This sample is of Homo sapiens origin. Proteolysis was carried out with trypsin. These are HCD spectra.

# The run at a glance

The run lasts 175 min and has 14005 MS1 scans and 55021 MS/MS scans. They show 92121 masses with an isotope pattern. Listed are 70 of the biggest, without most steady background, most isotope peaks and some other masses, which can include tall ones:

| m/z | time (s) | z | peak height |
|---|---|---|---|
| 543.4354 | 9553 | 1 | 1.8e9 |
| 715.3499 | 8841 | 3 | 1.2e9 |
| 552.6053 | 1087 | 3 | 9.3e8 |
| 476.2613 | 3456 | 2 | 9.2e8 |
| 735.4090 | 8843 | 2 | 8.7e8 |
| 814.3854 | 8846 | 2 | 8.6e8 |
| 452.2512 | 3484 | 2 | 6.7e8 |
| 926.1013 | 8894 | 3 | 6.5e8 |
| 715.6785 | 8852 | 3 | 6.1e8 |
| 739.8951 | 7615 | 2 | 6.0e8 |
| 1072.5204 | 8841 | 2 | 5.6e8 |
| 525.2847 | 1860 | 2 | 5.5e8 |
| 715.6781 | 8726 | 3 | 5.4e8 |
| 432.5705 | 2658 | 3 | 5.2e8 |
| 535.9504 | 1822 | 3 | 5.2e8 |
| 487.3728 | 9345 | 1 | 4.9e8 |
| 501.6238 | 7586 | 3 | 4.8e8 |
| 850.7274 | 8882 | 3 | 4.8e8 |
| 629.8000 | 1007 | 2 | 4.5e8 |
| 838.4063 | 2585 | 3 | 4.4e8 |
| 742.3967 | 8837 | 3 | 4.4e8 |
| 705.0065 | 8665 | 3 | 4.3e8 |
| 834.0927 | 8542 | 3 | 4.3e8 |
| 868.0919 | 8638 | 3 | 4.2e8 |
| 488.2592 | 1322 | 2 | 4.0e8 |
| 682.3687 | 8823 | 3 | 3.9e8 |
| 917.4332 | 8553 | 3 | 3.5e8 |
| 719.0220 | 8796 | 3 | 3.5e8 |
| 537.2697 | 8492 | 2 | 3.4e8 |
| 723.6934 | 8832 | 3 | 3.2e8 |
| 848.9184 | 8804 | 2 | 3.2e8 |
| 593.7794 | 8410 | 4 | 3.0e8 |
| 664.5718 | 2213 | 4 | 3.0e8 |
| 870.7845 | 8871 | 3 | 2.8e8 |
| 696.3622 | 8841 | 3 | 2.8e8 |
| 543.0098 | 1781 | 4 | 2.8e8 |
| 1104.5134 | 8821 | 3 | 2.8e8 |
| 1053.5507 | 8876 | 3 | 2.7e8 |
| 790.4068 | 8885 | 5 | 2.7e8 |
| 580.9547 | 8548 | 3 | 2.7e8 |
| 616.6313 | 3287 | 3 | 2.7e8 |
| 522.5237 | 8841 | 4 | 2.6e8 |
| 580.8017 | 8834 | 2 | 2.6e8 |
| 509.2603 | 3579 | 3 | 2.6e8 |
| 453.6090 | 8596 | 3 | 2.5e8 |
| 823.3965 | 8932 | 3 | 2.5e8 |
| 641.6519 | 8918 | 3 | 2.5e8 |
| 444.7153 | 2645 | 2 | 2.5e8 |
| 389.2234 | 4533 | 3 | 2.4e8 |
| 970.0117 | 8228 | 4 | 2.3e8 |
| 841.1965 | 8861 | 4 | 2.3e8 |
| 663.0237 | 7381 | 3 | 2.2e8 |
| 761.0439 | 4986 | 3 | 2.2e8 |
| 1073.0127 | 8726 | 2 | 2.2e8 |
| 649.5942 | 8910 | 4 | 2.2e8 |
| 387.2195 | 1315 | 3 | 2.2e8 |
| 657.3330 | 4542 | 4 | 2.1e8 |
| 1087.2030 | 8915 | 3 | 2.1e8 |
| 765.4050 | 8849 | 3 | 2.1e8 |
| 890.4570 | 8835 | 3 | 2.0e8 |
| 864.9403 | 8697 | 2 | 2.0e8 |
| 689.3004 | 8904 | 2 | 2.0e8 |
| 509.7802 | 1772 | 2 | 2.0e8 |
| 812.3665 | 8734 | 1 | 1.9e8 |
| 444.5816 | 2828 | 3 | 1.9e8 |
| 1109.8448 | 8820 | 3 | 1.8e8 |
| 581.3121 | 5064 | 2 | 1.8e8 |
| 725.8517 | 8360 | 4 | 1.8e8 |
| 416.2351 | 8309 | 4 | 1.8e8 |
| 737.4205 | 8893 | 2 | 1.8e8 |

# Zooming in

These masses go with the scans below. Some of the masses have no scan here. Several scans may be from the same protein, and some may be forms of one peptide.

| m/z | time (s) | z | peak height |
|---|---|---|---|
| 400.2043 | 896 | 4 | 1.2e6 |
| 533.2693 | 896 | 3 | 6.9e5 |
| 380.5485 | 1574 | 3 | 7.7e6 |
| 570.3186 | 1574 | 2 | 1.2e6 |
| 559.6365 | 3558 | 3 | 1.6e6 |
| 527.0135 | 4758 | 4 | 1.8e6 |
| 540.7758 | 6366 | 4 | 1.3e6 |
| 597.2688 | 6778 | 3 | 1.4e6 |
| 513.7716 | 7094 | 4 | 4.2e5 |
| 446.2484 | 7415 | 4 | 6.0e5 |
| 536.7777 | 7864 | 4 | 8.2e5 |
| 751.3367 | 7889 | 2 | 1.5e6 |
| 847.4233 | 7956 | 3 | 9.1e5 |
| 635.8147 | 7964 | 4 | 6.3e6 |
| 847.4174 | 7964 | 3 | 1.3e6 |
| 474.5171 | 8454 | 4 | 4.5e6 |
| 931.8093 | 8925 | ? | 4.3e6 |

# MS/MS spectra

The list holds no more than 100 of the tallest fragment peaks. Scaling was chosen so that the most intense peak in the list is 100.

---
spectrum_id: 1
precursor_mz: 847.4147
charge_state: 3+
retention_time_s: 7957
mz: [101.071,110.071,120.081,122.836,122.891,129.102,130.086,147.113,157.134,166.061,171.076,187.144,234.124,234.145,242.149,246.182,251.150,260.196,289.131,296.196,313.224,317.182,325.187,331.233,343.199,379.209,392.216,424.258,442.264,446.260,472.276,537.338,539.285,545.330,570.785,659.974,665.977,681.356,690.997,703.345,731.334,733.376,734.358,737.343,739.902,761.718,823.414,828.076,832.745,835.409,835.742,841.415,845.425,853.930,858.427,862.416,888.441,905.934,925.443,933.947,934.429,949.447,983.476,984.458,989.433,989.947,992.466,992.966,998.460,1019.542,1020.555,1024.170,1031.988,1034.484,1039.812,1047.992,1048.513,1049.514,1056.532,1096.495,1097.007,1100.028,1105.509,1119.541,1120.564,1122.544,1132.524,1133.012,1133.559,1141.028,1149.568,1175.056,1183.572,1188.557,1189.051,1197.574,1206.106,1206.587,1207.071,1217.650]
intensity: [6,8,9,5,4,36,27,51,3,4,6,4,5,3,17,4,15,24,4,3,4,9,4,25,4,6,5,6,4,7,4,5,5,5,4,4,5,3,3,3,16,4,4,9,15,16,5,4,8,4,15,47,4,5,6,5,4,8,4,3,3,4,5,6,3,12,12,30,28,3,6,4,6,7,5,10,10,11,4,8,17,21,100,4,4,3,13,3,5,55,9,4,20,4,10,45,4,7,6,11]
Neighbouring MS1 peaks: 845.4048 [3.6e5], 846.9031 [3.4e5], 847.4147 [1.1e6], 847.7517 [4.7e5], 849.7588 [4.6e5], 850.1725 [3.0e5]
Best hit: QESTEYRRQVQSLTC(cam)EVDALK
Conf.: good, 90%
Fragment ions:
mz,ion
101.071,a1+
129.102,y1-H2O+
130.086,y1-NH3+
147.113,y1+
260.196,y2+
313.224,y3-H2O+
331.233,y3+
446.260,y4+
545.330,y5+
703.345,b11++
761.718,y19+++
841.415,precursor-H2O+++
853.930,b14++
933.947,b15++
989.947,b16-NH3++
998.460,b16++
1047.992,b17++
1096.495,b18-H2O++
1097.007,b18-NH3++
1105.509,b18++
1132.524,b19-NH3++
1133.559,y19-NH3++
1141.028,b19++
1188.557,b20-H2O++
1189.051,b20-NH3++
1197.574,b20++
1206.587,y20++

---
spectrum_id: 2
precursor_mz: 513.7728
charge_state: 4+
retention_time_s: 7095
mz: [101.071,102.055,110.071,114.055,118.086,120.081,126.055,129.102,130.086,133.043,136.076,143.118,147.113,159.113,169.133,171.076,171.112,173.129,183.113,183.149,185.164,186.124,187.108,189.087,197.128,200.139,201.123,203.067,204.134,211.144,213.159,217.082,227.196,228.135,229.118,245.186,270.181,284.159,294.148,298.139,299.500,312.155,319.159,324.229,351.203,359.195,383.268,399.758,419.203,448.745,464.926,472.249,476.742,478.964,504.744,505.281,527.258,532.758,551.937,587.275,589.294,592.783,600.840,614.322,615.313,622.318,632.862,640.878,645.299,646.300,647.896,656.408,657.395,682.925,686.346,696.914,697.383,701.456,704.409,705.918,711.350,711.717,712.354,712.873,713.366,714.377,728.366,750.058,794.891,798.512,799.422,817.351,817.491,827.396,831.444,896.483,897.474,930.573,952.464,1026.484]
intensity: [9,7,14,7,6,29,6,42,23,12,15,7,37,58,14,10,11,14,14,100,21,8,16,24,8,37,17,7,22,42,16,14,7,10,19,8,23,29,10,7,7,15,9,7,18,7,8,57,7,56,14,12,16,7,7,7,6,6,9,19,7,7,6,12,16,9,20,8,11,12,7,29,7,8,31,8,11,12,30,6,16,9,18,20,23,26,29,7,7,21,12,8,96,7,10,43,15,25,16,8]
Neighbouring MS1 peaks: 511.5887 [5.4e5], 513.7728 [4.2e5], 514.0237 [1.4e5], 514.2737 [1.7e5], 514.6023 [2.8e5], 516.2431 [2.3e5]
Best hit: NLRETNLDSLPLVDTHSK
Conf.: firm, 99%
Fragment ions:
mz,ion
102.055,E immonium
110.071,H immonium
129.102,y1-H2O+
130.086,y1-NH3+
147.113,y1+
200.139,a2+
228.135,b2+
294.148,y5++
299.500,y8+++
324.229,int. LPL
448.745,y8++
472.249,y4+
505.281,y9++
587.275,y5+
614.322,b5+
686.346,y6+
711.350,b6-NH3+
728.366,b6+
799.422,y7+
896.483,y8+
1026.484,b9-NH3+

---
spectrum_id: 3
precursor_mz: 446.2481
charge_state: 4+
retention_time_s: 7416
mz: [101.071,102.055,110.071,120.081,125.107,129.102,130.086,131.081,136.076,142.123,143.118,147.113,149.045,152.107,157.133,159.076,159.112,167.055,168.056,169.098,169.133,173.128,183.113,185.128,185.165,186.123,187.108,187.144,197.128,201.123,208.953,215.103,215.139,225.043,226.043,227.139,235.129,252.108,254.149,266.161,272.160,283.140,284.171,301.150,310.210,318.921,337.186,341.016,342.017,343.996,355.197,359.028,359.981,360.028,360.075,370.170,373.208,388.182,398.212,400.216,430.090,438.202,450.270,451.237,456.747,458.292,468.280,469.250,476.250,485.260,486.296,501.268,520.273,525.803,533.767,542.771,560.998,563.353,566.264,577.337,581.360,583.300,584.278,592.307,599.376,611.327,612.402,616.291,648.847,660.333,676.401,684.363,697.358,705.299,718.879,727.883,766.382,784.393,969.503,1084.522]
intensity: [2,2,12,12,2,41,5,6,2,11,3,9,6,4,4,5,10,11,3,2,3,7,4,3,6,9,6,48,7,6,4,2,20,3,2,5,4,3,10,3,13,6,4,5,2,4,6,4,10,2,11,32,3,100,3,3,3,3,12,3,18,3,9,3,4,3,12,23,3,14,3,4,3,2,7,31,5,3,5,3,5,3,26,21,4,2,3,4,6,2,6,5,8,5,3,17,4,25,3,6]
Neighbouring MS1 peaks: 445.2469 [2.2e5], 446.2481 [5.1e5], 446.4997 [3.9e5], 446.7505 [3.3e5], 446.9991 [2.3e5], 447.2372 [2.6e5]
Best hit: LTLSALVDGKSIN(deam)AGGHK
Conf.: firm, 99%
Fragment ions:
mz,ion
110.071,H immonium
129.102,y1-H2O+
130.086,y1-NH3+
131.081,int. SA-CO
147.113,y1+
157.133,int. AL-CO
159.076,int. SA
173.128,int. LS-CO
183.113,int. LS-H2O
185.128,int. AL
186.123,int. GK
187.108,int. VD-CO
187.144,a2+
197.128,b2-H2O+
201.123,int. LS
215.103,int. VD
215.139,b2+
235.129,y5++
252.108,int. GGH
254.149,int. LSA-H2O
266.161,y2-H2O+
272.160,int. LSA
284.171,y2+
301.150,int. DGK
310.210,b3-H2O+
373.208,int. TLSA
388.182,int. DGKS
398.212,y4+
400.216,int. VDGK
456.747,y9++
468.280,b5-H2O+
469.250,y5+
476.250,y10-H2O++
485.260,y10++
486.296,b5+
533.767,y11-H2O++
542.771,y11++
581.360,b6-H2O+
583.300,y12-H2O++
584.278,y6+
592.307,y12++
599.376,b6+
648.847,y13++
684.363,y14++
697.358,y7+
718.879,y15-H2O++
727.883,y15++
766.382,y8-H2O+
784.393,y8+
969.503,y10+

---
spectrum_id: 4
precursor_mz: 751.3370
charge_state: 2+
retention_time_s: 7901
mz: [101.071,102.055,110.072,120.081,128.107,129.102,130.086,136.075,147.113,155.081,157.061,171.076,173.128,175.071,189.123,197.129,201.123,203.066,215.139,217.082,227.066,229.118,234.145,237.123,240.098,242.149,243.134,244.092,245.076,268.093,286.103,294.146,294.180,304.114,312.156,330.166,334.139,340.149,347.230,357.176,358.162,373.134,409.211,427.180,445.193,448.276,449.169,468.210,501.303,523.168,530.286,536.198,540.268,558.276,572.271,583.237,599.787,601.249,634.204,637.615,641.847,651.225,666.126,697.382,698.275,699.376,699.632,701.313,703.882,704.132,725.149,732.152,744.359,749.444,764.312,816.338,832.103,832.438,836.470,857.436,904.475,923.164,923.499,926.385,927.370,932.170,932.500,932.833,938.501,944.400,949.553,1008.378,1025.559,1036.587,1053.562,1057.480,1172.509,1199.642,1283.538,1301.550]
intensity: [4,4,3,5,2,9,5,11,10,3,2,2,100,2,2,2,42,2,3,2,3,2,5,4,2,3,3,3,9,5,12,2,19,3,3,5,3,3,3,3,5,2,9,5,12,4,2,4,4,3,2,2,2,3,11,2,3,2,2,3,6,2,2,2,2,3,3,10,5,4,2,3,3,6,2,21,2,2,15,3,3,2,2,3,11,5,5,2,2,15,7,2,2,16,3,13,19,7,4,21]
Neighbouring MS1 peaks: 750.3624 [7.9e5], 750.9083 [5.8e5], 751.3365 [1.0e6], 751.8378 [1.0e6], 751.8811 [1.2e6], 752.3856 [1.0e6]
Best hit: SLEDLQDEYDFK
Conf.: firm, 99%
Fragment ions:
mz,ion
101.071,Q immonium
102.055,E immonium
120.081,F immonium
129.102,y1-H2O+
130.086,y1-NH3+
136.075,Y immonium
147.113,y1+
173.128,a2+
201.123,b2+
215.139,int. LE-CO
217.082,int. ED-CO
227.066,int. ED-H2O
229.118,int. DL
242.149,int. LQ
243.134,int. LE
244.092,int. QD
245.076,int. ED
294.180,y2+
312.156,b3-H2O+
330.166,b3+
340.149,int. LED-H2O
357.176,int. DLQ
358.162,int. LED
373.134,int. QDE
409.211,y3+
427.180,b4-H2O+
445.193,b4+
523.168,int. DEYD
536.198,int. QDEY
540.268,b5-H2O+
558.276,b5+
572.271,y4+
701.313,y5+
816.338,y6+
926.385,y7-H2O+
927.370,y7-NH3+
944.400,y7+
1057.480,y8+
1172.509,y9+
1283.538,y10-H2O+
1301.550,y10+
Likely interfering peptide: DSTYSLSSTLTLSK (2+), giving b2+ 203.066, y2+ 234.145, b3+ 304.114, y3+ 347.230, y4+ 448.276, y7+ 749.444, y8+ 836.470, y9+ 949.553, y10+ 1036.587

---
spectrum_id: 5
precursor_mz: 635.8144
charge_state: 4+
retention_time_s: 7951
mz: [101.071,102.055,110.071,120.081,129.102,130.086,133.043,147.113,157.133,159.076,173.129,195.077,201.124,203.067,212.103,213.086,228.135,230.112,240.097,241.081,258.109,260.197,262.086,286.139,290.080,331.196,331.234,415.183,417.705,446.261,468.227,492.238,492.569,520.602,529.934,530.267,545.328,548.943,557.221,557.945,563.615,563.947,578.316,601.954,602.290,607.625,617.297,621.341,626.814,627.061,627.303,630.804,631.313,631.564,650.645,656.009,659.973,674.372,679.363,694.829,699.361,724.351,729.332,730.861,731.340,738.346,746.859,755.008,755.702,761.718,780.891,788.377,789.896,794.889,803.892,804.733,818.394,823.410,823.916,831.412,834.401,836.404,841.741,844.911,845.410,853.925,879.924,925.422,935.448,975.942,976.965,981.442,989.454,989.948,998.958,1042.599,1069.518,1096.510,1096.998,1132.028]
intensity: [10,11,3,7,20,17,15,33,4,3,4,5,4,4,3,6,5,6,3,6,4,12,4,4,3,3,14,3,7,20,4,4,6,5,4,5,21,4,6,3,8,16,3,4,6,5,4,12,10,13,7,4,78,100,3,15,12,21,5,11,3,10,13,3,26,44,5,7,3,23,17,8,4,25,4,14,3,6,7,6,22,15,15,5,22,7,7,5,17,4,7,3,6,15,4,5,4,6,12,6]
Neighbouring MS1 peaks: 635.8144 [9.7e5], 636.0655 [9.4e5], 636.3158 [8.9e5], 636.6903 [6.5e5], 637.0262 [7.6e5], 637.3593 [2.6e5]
Same neutral mass as scan 1, in a different charge state and at about the same time. The peaks in common include that scan's b14++, y1+, y2+, y3+, y4+, y5+ and y19+++.
Best hit: QESTEYRRQVQSLTC(cam)EVDALK
Conf.: firm, 99%
Fragment ions:
mz,ion
101.071,a1+
102.055,E immonium
129.102,y1-H2O+
130.086,y1-NH3+
133.043,C(cam) immonium
147.113,y1+
173.129,int. SL-CO
201.124,int. SL
228.135,int. QV
230.112,a2+
240.097,b2-H2O+
241.081,b2-NH3+
258.109,b2+
260.197,y2+
262.086,int. TC(cam)
286.139,int. VDA
290.080,int. C(cam)E
331.234,y3+
415.183,int. EVDA
417.705,y7++
446.261,y4+
468.227,y8++
545.328,y5+
557.221,b5-H2O+
630.804,b10-NH3++
631.313,precursor-H2O++++
631.564,precursor-NH3++++
656.009,y16+++
674.372,y6+
694.829,b11-NH3++
738.346,b12-NH3++
746.859,b12++
761.718,y19+++
794.889,b13-NH3++
804.733,y20+++
834.401,y7+
845.410,b14-NH3++
853.925,b14++
925.422,b15-NH3++
935.448,y8+
989.454,b16-H2O++
989.948,b16-NH3++
1096.510,b18-H2O++
1096.998,b18-NH3++
1132.028,b19-H2O++

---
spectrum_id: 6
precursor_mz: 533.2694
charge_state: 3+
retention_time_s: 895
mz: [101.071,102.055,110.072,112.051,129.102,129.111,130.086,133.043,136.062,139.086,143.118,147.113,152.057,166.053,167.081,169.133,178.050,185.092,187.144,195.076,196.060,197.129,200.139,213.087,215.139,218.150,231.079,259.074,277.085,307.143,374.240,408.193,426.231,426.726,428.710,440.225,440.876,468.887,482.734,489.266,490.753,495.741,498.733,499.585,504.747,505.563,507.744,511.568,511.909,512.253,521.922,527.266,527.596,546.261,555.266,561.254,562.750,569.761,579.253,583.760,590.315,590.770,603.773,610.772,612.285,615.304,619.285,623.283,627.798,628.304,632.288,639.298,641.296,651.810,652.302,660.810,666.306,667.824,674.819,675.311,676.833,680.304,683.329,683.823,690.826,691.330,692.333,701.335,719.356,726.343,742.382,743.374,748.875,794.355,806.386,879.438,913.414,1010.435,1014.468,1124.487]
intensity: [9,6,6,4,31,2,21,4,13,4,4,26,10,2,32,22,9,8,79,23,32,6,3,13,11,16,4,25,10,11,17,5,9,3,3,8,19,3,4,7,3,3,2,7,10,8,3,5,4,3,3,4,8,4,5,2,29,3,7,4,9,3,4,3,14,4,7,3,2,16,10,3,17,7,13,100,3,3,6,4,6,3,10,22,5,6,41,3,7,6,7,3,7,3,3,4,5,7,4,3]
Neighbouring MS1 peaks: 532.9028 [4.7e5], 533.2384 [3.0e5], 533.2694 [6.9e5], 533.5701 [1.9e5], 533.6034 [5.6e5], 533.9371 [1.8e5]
Best hit: TLQNREHETN(deam)GVAK
Conf.: firm, 99%
Fragment ions:
mz,ion
101.071,Q immonium
102.055,E immonium
110.072,H immonium
129.102,y1-H2O+
130.086,y1-NH3+
147.113,y1+
187.144,a2+
197.129,b2-H2O+
200.139,y2-H2O+
215.139,b2+
218.150,y2+
374.240,y4+
428.710,y8++
440.225,b7++
489.266,y5+
495.741,b8-H2O++
499.585,y13+++
504.747,b8++
527.266,precursor-H2O+++
527.596,precursor-NH3+++
546.261,b9-H2O++
555.266,b9++
590.315,y6+
603.773,b10-H2O++
628.304,y11++
632.288,b11-H2O++
641.296,b11++
683.329,y12-H2O++
683.823,y12-NH3++
690.826,b12++
691.330,b12++ iso1
692.333,y12++
719.356,y7+
726.343,b13++
742.382,b6+
748.875,y13++
879.438,b7+

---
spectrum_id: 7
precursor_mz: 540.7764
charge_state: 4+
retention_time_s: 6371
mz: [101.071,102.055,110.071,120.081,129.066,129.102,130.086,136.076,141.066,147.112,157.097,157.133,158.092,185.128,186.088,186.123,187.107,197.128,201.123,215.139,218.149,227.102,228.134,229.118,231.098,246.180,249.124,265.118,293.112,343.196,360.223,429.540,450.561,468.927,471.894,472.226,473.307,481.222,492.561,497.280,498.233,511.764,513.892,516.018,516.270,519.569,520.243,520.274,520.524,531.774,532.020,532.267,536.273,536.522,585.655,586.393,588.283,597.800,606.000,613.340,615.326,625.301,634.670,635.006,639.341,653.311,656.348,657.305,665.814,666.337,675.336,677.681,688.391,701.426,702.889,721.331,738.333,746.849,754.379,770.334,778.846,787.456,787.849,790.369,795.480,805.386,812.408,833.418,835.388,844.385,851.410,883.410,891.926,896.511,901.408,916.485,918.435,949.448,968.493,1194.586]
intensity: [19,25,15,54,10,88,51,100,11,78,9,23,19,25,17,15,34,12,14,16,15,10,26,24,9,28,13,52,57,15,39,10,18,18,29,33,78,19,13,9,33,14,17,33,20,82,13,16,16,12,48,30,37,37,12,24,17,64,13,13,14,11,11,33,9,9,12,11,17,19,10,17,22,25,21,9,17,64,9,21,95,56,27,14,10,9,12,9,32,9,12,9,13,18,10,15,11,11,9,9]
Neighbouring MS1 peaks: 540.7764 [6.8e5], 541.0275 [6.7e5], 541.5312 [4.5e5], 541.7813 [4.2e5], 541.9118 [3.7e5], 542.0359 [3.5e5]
Best hit: EEM(ox)ARHLREYQDLLNVK
Conf.: firm, 99%
Fragment ions:
mz,ion
101.071,Q immonium
102.055,a1+
110.071,H immonium
129.102,y1-H2O+
130.086,y1-NH3+
136.076,Y immonium
147.112,y1+
231.098,a2+
246.180,y2+
343.196,y3-NH3+
360.223,y3+
473.307,y4+
520.243,int. YQDL
536.273,precursor-H2O++++
536.522,precursor-NH3++++
585.655,y14+++
586.393,y5+
634.670,y15+++
639.341,y10++
657.305,b10-H2O++
677.681,y16+++
701.426,y6+
721.331,b11-H2O++
770.334,b6+
778.846,b12-H2O++
787.849,b12++
835.388,b13-H2O++
844.385,b13++
883.410,b7+
891.926,b14-H2O++
949.448,b15-NH3++

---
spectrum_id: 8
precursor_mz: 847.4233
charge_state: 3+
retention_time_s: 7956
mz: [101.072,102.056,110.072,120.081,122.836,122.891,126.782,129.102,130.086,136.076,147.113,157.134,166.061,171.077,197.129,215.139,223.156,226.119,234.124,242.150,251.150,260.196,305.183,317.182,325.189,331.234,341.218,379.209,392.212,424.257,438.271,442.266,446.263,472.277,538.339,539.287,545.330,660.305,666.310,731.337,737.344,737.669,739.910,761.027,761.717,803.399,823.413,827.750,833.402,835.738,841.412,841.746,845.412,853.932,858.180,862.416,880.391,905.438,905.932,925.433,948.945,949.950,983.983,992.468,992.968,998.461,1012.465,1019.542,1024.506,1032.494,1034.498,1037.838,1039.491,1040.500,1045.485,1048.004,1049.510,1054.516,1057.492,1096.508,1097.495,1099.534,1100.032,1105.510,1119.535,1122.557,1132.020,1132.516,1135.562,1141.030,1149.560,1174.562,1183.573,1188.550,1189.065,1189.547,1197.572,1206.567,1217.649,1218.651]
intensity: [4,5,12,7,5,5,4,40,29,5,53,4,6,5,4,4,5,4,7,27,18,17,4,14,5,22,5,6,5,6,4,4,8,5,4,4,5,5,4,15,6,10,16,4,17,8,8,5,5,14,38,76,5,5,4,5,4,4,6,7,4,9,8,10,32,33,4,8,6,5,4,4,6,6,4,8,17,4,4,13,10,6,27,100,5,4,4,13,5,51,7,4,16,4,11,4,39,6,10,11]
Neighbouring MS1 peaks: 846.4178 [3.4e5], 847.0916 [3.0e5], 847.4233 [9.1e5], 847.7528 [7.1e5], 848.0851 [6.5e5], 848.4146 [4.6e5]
The same neutral mass as scan 5, at another charge and at about the same time. Shared peaks include scan 5's b14++, y1+, y2+, y3+, y4+, y5+ and y19+++.
Best hit: QESTEYRRQVQSLTC(cam)EVDALK
Conf.: good, 90%
Fragment ions:
mz,ion
101.072,a1+
102.056,E immonium
129.102,y1-H2O+
130.086,y1-NH3+
136.076,Y immonium
147.113,y1+
197.129,int. LT-H2O
215.139,int. LT
260.196,y2+
331.234,y3+
446.263,y4+
545.330,y5+
761.717,y19+++
803.399,b13++
841.412,precursor-H2O+++
841.746,precursor-NH3+++
845.412,b14-NH3++
853.932,b14++
925.433,b15-NH3++
998.461,b16++
1032.494,b8-H2O+
1039.491,b17-NH3++
1048.004,b17++
1096.508,b18-H2O++
1105.510,b18++
1132.020,b19-H2O++
1132.516,b19-NH3++
1135.562,y10+
1141.030,b19++
1189.065,b20-NH3++
1197.572,b20++

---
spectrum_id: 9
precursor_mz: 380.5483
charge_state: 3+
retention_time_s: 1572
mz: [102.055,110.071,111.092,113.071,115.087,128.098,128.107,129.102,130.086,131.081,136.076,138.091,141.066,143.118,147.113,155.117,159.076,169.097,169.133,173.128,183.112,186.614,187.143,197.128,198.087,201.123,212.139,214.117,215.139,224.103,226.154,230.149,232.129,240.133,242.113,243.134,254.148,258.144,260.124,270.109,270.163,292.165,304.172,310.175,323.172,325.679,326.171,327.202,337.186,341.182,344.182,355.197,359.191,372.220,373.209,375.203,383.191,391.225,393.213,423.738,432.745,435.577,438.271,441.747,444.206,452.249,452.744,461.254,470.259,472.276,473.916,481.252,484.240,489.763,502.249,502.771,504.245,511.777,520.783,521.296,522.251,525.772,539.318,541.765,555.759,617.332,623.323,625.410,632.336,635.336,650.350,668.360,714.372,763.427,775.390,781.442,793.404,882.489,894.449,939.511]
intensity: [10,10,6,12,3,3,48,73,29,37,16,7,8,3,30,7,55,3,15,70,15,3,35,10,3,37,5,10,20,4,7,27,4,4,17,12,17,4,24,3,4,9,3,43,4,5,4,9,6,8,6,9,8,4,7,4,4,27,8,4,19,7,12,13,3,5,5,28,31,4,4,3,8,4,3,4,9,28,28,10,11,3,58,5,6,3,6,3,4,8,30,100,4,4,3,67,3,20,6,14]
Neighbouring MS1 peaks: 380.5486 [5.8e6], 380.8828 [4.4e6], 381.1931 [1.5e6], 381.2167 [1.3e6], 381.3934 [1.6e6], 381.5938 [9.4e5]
Best hit: VTGTLETKYK
Conf.: firm, 99%
Fragment ions:
mz,ion
102.055,E immonium
129.102,y1-H2O+
130.086,y1-NH3+
131.081,int. TG-CO
136.076,Y immonium
141.066,int. TG-H2O
147.113,y1+
159.076,int. TG
173.128,a2+
183.112,b2-H2O+
187.143,int. TL-CO
197.128,int. TL-H2O
201.123,b2+
215.139,int. TL
230.149,a3+
240.133,b3-H2O+
242.113,int. TGT-H2O
243.134,int. LE
258.144,b3+
260.124,int. TGT
270.163,y4++
292.165,y2-H2O+
310.175,y2+
325.679,y5-H2O++
326.171,y5-NH3++
341.182,b4-H2O+
344.182,int. TLE
359.191,b4+
373.209,int. TGTL
375.203,int. TKY-H2O
391.225,y6++
393.213,int. TKY
432.745,y7-H2O++
438.271,y3+
441.747,y7++
461.254,y8-H2O++
470.259,y8++
472.276,b5+
511.777,y9-H2O++
520.783,y9++
522.251,int. ETKY
539.318,y4+
650.350,y5-H2O+
668.360,y5+
763.427,y6-H2O+
781.442,y6+
882.489,y7+
939.511,y8+

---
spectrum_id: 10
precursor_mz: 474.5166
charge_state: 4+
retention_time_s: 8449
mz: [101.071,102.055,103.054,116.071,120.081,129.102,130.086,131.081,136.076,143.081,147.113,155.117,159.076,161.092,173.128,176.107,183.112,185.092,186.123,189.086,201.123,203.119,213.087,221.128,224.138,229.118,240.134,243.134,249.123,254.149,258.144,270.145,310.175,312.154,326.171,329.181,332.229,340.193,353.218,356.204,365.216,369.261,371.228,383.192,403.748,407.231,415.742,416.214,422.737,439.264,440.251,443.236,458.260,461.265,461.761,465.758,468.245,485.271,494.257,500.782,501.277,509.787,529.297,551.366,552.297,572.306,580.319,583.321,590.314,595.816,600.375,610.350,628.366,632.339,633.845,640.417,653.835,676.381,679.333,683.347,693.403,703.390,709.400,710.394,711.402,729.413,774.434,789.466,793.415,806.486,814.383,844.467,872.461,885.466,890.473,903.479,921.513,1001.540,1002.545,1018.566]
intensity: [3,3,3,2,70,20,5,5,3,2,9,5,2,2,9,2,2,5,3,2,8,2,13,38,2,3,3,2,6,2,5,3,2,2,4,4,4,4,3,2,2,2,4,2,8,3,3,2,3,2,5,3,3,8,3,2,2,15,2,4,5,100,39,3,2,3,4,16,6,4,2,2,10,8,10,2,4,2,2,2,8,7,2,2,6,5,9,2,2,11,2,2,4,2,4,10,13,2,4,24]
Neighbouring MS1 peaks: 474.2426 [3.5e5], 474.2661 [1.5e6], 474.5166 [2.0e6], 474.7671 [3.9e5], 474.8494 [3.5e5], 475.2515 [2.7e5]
Best hit: KELSAVTFPDIIRNYK via the M+1 peak
Conf.: firm, 99%
Fragment ions:
mz,ion
102.055,E immonium
120.081,F immonium
129.102,y1-H2O+
130.086,y1-NH3+
131.081,int. SA-CO
136.076,Y immonium
147.113,y1+
159.076,int. SA
173.128,int. LS-CO
183.112,int. LS-H2O
185.092,int. PD-CO
201.123,int. LS
213.087,int. PD
221.128,int. TF-CO
229.118,int. DI
240.134,b2-H2O+
243.134,int. EL
249.123,int. TF
258.144,b2+
310.175,y2+
326.171,int. PDI
340.193,y8+++
353.218,b3-H2O+
356.204,b7-H2O++
371.228,b3+
403.748,y6++
440.251,b4-H2O+
458.260,b4+
461.265,y7++
500.782,y8-H2O++
501.277,y8-NH3++
509.787,y8++
529.297,b5+
580.319,y4+
583.321,y9++
600.375,a6+
610.350,b6-H2O+
628.366,b6+
633.845,y10++
676.381,y5-NH3+
693.403,y5+
709.400,int. PDIIRN
711.402,b7-H2O+
729.413,b7+
789.466,y6-NH3+
806.486,y6+
921.513,y7+
1001.540,y8-NH3+
1002.545,y8-NH3+ iso1
1018.566,y8+

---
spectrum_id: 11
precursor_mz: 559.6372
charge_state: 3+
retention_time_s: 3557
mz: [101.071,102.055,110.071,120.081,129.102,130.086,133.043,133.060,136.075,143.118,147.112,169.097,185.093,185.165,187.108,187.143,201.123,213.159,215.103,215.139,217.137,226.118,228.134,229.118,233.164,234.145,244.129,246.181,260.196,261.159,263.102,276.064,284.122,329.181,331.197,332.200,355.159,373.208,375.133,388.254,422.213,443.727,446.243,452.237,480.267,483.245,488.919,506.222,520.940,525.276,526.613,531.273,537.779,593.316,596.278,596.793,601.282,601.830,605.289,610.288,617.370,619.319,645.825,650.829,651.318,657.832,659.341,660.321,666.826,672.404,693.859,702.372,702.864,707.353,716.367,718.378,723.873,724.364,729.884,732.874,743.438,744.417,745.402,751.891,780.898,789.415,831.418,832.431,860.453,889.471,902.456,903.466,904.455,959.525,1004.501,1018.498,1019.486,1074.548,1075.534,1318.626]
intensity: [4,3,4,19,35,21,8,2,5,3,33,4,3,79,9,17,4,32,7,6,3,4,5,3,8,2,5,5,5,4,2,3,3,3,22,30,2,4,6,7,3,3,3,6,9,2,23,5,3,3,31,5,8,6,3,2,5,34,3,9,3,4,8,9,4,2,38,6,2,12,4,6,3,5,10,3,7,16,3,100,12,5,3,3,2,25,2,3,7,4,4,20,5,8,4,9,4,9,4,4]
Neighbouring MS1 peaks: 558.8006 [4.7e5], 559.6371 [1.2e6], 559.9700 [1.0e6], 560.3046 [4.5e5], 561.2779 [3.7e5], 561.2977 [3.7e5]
Best hit: VLFDKDVNERNTVK
Conf.: firm, 99%
Fragment ions:
mz,ion
102.055,E immonium
120.081,F immonium
129.102,y1-H2O+
130.086,y1-NH3+
147.112,y1+
185.165,a2+
187.108,int. DV-CO
201.123,int. TV
213.159,b2+
215.103,int. DV
233.164,int. LF-CO
244.129,int. DK
246.181,y2+
261.159,int. LF
263.102,int. FD
422.213,y7-NH3++
480.267,y8++
488.919,y12+++
506.222,int. FDKD
526.613,y13+++
537.779,y9++
593.316,y10-NH3++
601.830,y10++
617.370,y5+
650.829,y11-NH3++
659.341,y11++
707.353,b12-H2O++
716.367,b12++
718.378,b6+
723.873,y12-H2O++
724.364,y12-NH3++
732.874,y12++
780.898,y13-NH3++
789.415,y13++
860.453,y7+
959.525,y8+
1074.548,y9+

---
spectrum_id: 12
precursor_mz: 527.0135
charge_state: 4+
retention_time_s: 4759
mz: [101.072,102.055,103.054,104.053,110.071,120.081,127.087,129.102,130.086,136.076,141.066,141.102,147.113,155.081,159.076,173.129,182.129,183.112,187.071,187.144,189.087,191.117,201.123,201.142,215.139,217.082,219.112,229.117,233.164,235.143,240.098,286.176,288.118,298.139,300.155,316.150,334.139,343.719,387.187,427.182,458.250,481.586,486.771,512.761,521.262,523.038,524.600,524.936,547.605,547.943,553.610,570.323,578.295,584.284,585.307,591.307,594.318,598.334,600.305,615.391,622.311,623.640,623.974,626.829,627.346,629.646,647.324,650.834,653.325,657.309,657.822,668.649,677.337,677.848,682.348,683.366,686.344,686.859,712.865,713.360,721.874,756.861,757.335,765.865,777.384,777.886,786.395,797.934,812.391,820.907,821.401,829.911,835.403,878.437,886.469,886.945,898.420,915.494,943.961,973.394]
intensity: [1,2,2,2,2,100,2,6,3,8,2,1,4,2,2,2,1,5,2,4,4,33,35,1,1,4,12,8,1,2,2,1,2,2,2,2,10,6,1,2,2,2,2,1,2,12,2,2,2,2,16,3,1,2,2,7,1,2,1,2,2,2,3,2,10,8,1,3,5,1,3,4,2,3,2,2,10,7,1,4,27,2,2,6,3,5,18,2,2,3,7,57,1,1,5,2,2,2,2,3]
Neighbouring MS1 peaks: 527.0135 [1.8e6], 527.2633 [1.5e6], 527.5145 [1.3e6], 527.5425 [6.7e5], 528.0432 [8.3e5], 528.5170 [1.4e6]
Best hit: FADLSEAANRN(deam)NDALRQAK
Conf.: tentative, 55%
Could also be: FADLSEAAN(deam)RNNDALRQAK (speculative, 35%)
The peaks do not settle the modification site.
Fragment ions, taking the likeliest candidate:
mz,ion
101.072,Q immonium
102.055,E immonium
120.081,F immonium
129.102,y1-H2O+
130.086,y1-NH3+
147.113,y1+
159.076,int. AD-CO
187.071,int. AD
189.087,int. SE-CO
191.117,a2+
201.123,y2-NH3+
217.082,int. SE
219.112,b2+
229.117,int. DL
288.118,int. SEA
298.139,int. DLS-H2O
300.155,int. ADL
316.150,int. DLS
334.139,b3+
343.719,y6++
387.187,int. ADLS
458.250,y8++
481.586,y13+++
524.600,y14+++
524.936,y14+++ iso1
553.610,y15+++
585.307,y10-NH3++
591.307,y16+++
615.391,y5+
629.646,y17+++
650.834,y11++
653.325,y18+++
677.848,y12-NH3++
712.865,y13-H2O++
713.360,y13-NH3++
721.874,y13++
777.384,y14-H2O++
777.886,y14-NH3++
786.395,y14++
820.907,y15-H2O++
821.401,y15-NH3++
829.911,y15++
915.494,y8+
943.961,y17++

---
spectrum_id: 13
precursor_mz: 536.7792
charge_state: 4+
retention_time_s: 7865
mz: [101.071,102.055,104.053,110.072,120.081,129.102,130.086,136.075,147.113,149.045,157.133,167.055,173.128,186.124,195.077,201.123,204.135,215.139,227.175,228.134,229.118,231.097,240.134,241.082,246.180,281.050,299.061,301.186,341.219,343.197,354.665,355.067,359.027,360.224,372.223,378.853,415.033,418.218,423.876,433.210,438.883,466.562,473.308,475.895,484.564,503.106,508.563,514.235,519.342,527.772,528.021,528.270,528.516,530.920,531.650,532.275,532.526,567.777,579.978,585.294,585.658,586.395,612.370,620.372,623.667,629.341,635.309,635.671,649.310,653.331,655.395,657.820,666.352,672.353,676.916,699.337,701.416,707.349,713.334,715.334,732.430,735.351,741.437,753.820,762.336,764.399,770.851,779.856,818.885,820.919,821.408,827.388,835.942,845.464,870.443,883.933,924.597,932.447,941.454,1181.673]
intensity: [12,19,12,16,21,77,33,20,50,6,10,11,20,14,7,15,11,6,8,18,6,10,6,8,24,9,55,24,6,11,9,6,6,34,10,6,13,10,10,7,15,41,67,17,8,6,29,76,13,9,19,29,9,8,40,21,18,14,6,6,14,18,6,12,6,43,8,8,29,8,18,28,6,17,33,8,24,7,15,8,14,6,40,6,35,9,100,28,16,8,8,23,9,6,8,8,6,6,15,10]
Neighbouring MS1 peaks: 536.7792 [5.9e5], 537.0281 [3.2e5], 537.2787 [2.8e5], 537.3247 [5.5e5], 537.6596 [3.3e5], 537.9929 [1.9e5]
Against scan 7, this peptide measures about 15.99 Da lighter. Shared peaks include that scan's y1+, y2+, y3+, y4+, y5+, y6+ and y14+++. Shifted by that mass, divided by the ion's charge: that scan's b12++ to 779.856, y15+++ to 629.341, y16+++ to 672.353.
Best hit: EEMARHLREYQDLLNVK
Conf.: firm, 99%
Fragment ions:
mz,ion
101.071,Q immonium
102.055,a1+
104.053,M immonium
110.072,H immonium
129.102,y1-H2O+
130.086,y1-NH3+
136.075,Y immonium
147.113,y1+
231.097,a2+
241.082,b2-H2O+
246.180,y2+
341.219,int. LLN
343.197,y3-NH3+
360.224,y3+
473.308,y4+
532.275,precursor-H2O++++
532.526,precursor-NH3++++
567.777,b9-H2O++
585.658,y14+++
586.395,y5+
629.341,y15+++
649.310,b10-H2O++
672.353,y16+++
701.416,y6+
713.334,b11-H2O++
770.851,b12-H2O++
779.856,b12++
827.388,b13-H2O++
883.933,b14-H2O++
941.454,b15-NH3++

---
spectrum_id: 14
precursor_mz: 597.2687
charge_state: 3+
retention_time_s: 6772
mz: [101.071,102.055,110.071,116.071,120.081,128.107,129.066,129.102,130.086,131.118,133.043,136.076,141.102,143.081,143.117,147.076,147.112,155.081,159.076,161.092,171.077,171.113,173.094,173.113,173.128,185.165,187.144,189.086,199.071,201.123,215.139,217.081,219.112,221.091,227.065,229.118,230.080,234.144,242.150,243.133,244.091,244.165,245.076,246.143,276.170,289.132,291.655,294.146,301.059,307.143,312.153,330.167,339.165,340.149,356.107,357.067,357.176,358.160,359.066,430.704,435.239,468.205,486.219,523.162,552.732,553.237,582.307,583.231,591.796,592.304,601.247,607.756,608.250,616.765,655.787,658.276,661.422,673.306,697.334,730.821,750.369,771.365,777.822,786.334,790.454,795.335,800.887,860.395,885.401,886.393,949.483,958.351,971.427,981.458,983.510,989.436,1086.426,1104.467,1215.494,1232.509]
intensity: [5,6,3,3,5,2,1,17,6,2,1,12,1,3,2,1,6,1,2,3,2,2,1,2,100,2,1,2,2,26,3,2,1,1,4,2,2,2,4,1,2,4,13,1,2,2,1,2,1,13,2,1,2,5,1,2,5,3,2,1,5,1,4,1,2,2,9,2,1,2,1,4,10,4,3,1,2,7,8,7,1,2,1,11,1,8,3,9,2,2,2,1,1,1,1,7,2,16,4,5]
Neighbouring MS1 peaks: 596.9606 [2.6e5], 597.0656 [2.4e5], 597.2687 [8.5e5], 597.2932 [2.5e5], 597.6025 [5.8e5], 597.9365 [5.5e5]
Compared with scan 4, this peptide measures about 288.12 Da heavier. Shared peaks include that scan's b2+, b3+ and y1+. Moved by the same mass: that scan's y2+ to 582.307 (y4+ here), y3+ to 697.334 (y5+ here), y4+ to 860.395 (y6+ here), y5+ to 989.436 (y7+ here), y6+ to 1104.467 (y8+ here).
Best hit: SLEDLQDEYDFKC(cam)K
Conf.: firm, 99%
Fragment ions:
mz,ion
101.071,Q immonium
102.055,E immonium
120.081,F immonium
129.102,y1-H2O+
130.086,y1-NH3+
133.043,C(cam) immonium
136.076,Y immonium
147.112,y1+
173.128,a2+
201.123,b2+
215.139,int. LE-CO
217.081,int. ED-CO
227.065,int. ED-H2O
229.118,int. DL
242.150,int. LQ
243.133,int. LE
244.091,int. QD
245.076,int. ED
276.170,int. FK
289.132,y2-H2O+
291.655,y4++
307.143,y2+
312.153,b3-H2O+
330.167,b3+
340.149,int. LED-H2O
357.176,int. DLQ
358.160,int. LED
430.704,y6++
435.239,y3+
486.219,y7-H2O++
523.162,int. DEYD
552.732,y8++
553.237,y8++ iso1
582.307,y4+
607.756,y9-H2O++
608.250,y9-NH3++
616.765,y9++
673.306,y10++
697.334,y5+
730.821,y11++
786.334,y12-H2O++
795.335,y12++
860.395,y6+
971.427,y7-H2O+
989.436,y7+
1104.467,y8+
1215.494,y9-NH3+
1232.509,y9+

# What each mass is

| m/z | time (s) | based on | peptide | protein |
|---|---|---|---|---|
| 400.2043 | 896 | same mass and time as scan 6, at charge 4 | TLQNREHETN(deam)GVAK | STAT1 |
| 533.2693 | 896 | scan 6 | TLQNREHETN(deam)GVAK | STAT1 |
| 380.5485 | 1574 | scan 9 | VTGTLETKYK | VDAC2 |
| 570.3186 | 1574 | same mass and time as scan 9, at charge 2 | VTGTLETKYK | VDAC2 |
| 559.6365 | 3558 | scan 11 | VLFDKDVNERNTVK | STAT1 |
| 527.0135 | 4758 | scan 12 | FADLSEAANRN(deam)NDALRQAK (site uncertain) | VIM |
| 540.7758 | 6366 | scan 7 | EEM(ox)ARHLREYQDLLNVK | VIM |
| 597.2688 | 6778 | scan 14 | SLEDLQDEYDFKC(cam)K | STAT1 |
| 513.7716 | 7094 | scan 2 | NLRETNLDSLPLVDTHSK | VIM |
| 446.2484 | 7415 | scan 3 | LTLSALVDGKSIN(deam)AGGHK | VDAC2 |
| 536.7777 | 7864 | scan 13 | EEMARHLREYQDLLNVK | VIM |
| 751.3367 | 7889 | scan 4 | SLEDLQDEYDFK | STAT1 |
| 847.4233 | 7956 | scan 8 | QESTEYRRQVQSLTC(cam)EVDALK | VIM |
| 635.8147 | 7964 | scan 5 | QESTEYRRQVQSLTC(cam)EVDALK | VIM |
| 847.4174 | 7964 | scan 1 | QESTEYRRQVQSLTC(cam)EVDALK | VIM |
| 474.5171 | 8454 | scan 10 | KELSAVTFPDIIRNYK via the M+1 peak | STAT1 |
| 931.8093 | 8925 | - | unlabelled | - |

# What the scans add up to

- Scans 1, 2, 5, 7, 8, 12 and 13: 4 peptides of Vimentin (VIM, P08670). These scans cover residues 295-334, 374-390 and 422-439 of its 466 residues.
- Scans 3 and 9: 2 peptides of Non-selective voltage-gated ion channel VDAC2 (VDAC2, P45880). These scans cover residues 65-74 and 268-285 of its 294 residues.
- Scans 4, 6, 10, 11 and 14: 5 peptides of Signal transducer and activator of transcription 1-alpha/beta (STAT1, P42224). These scans cover residues 162-189, 362-375 and 637-652 of its 750 residues.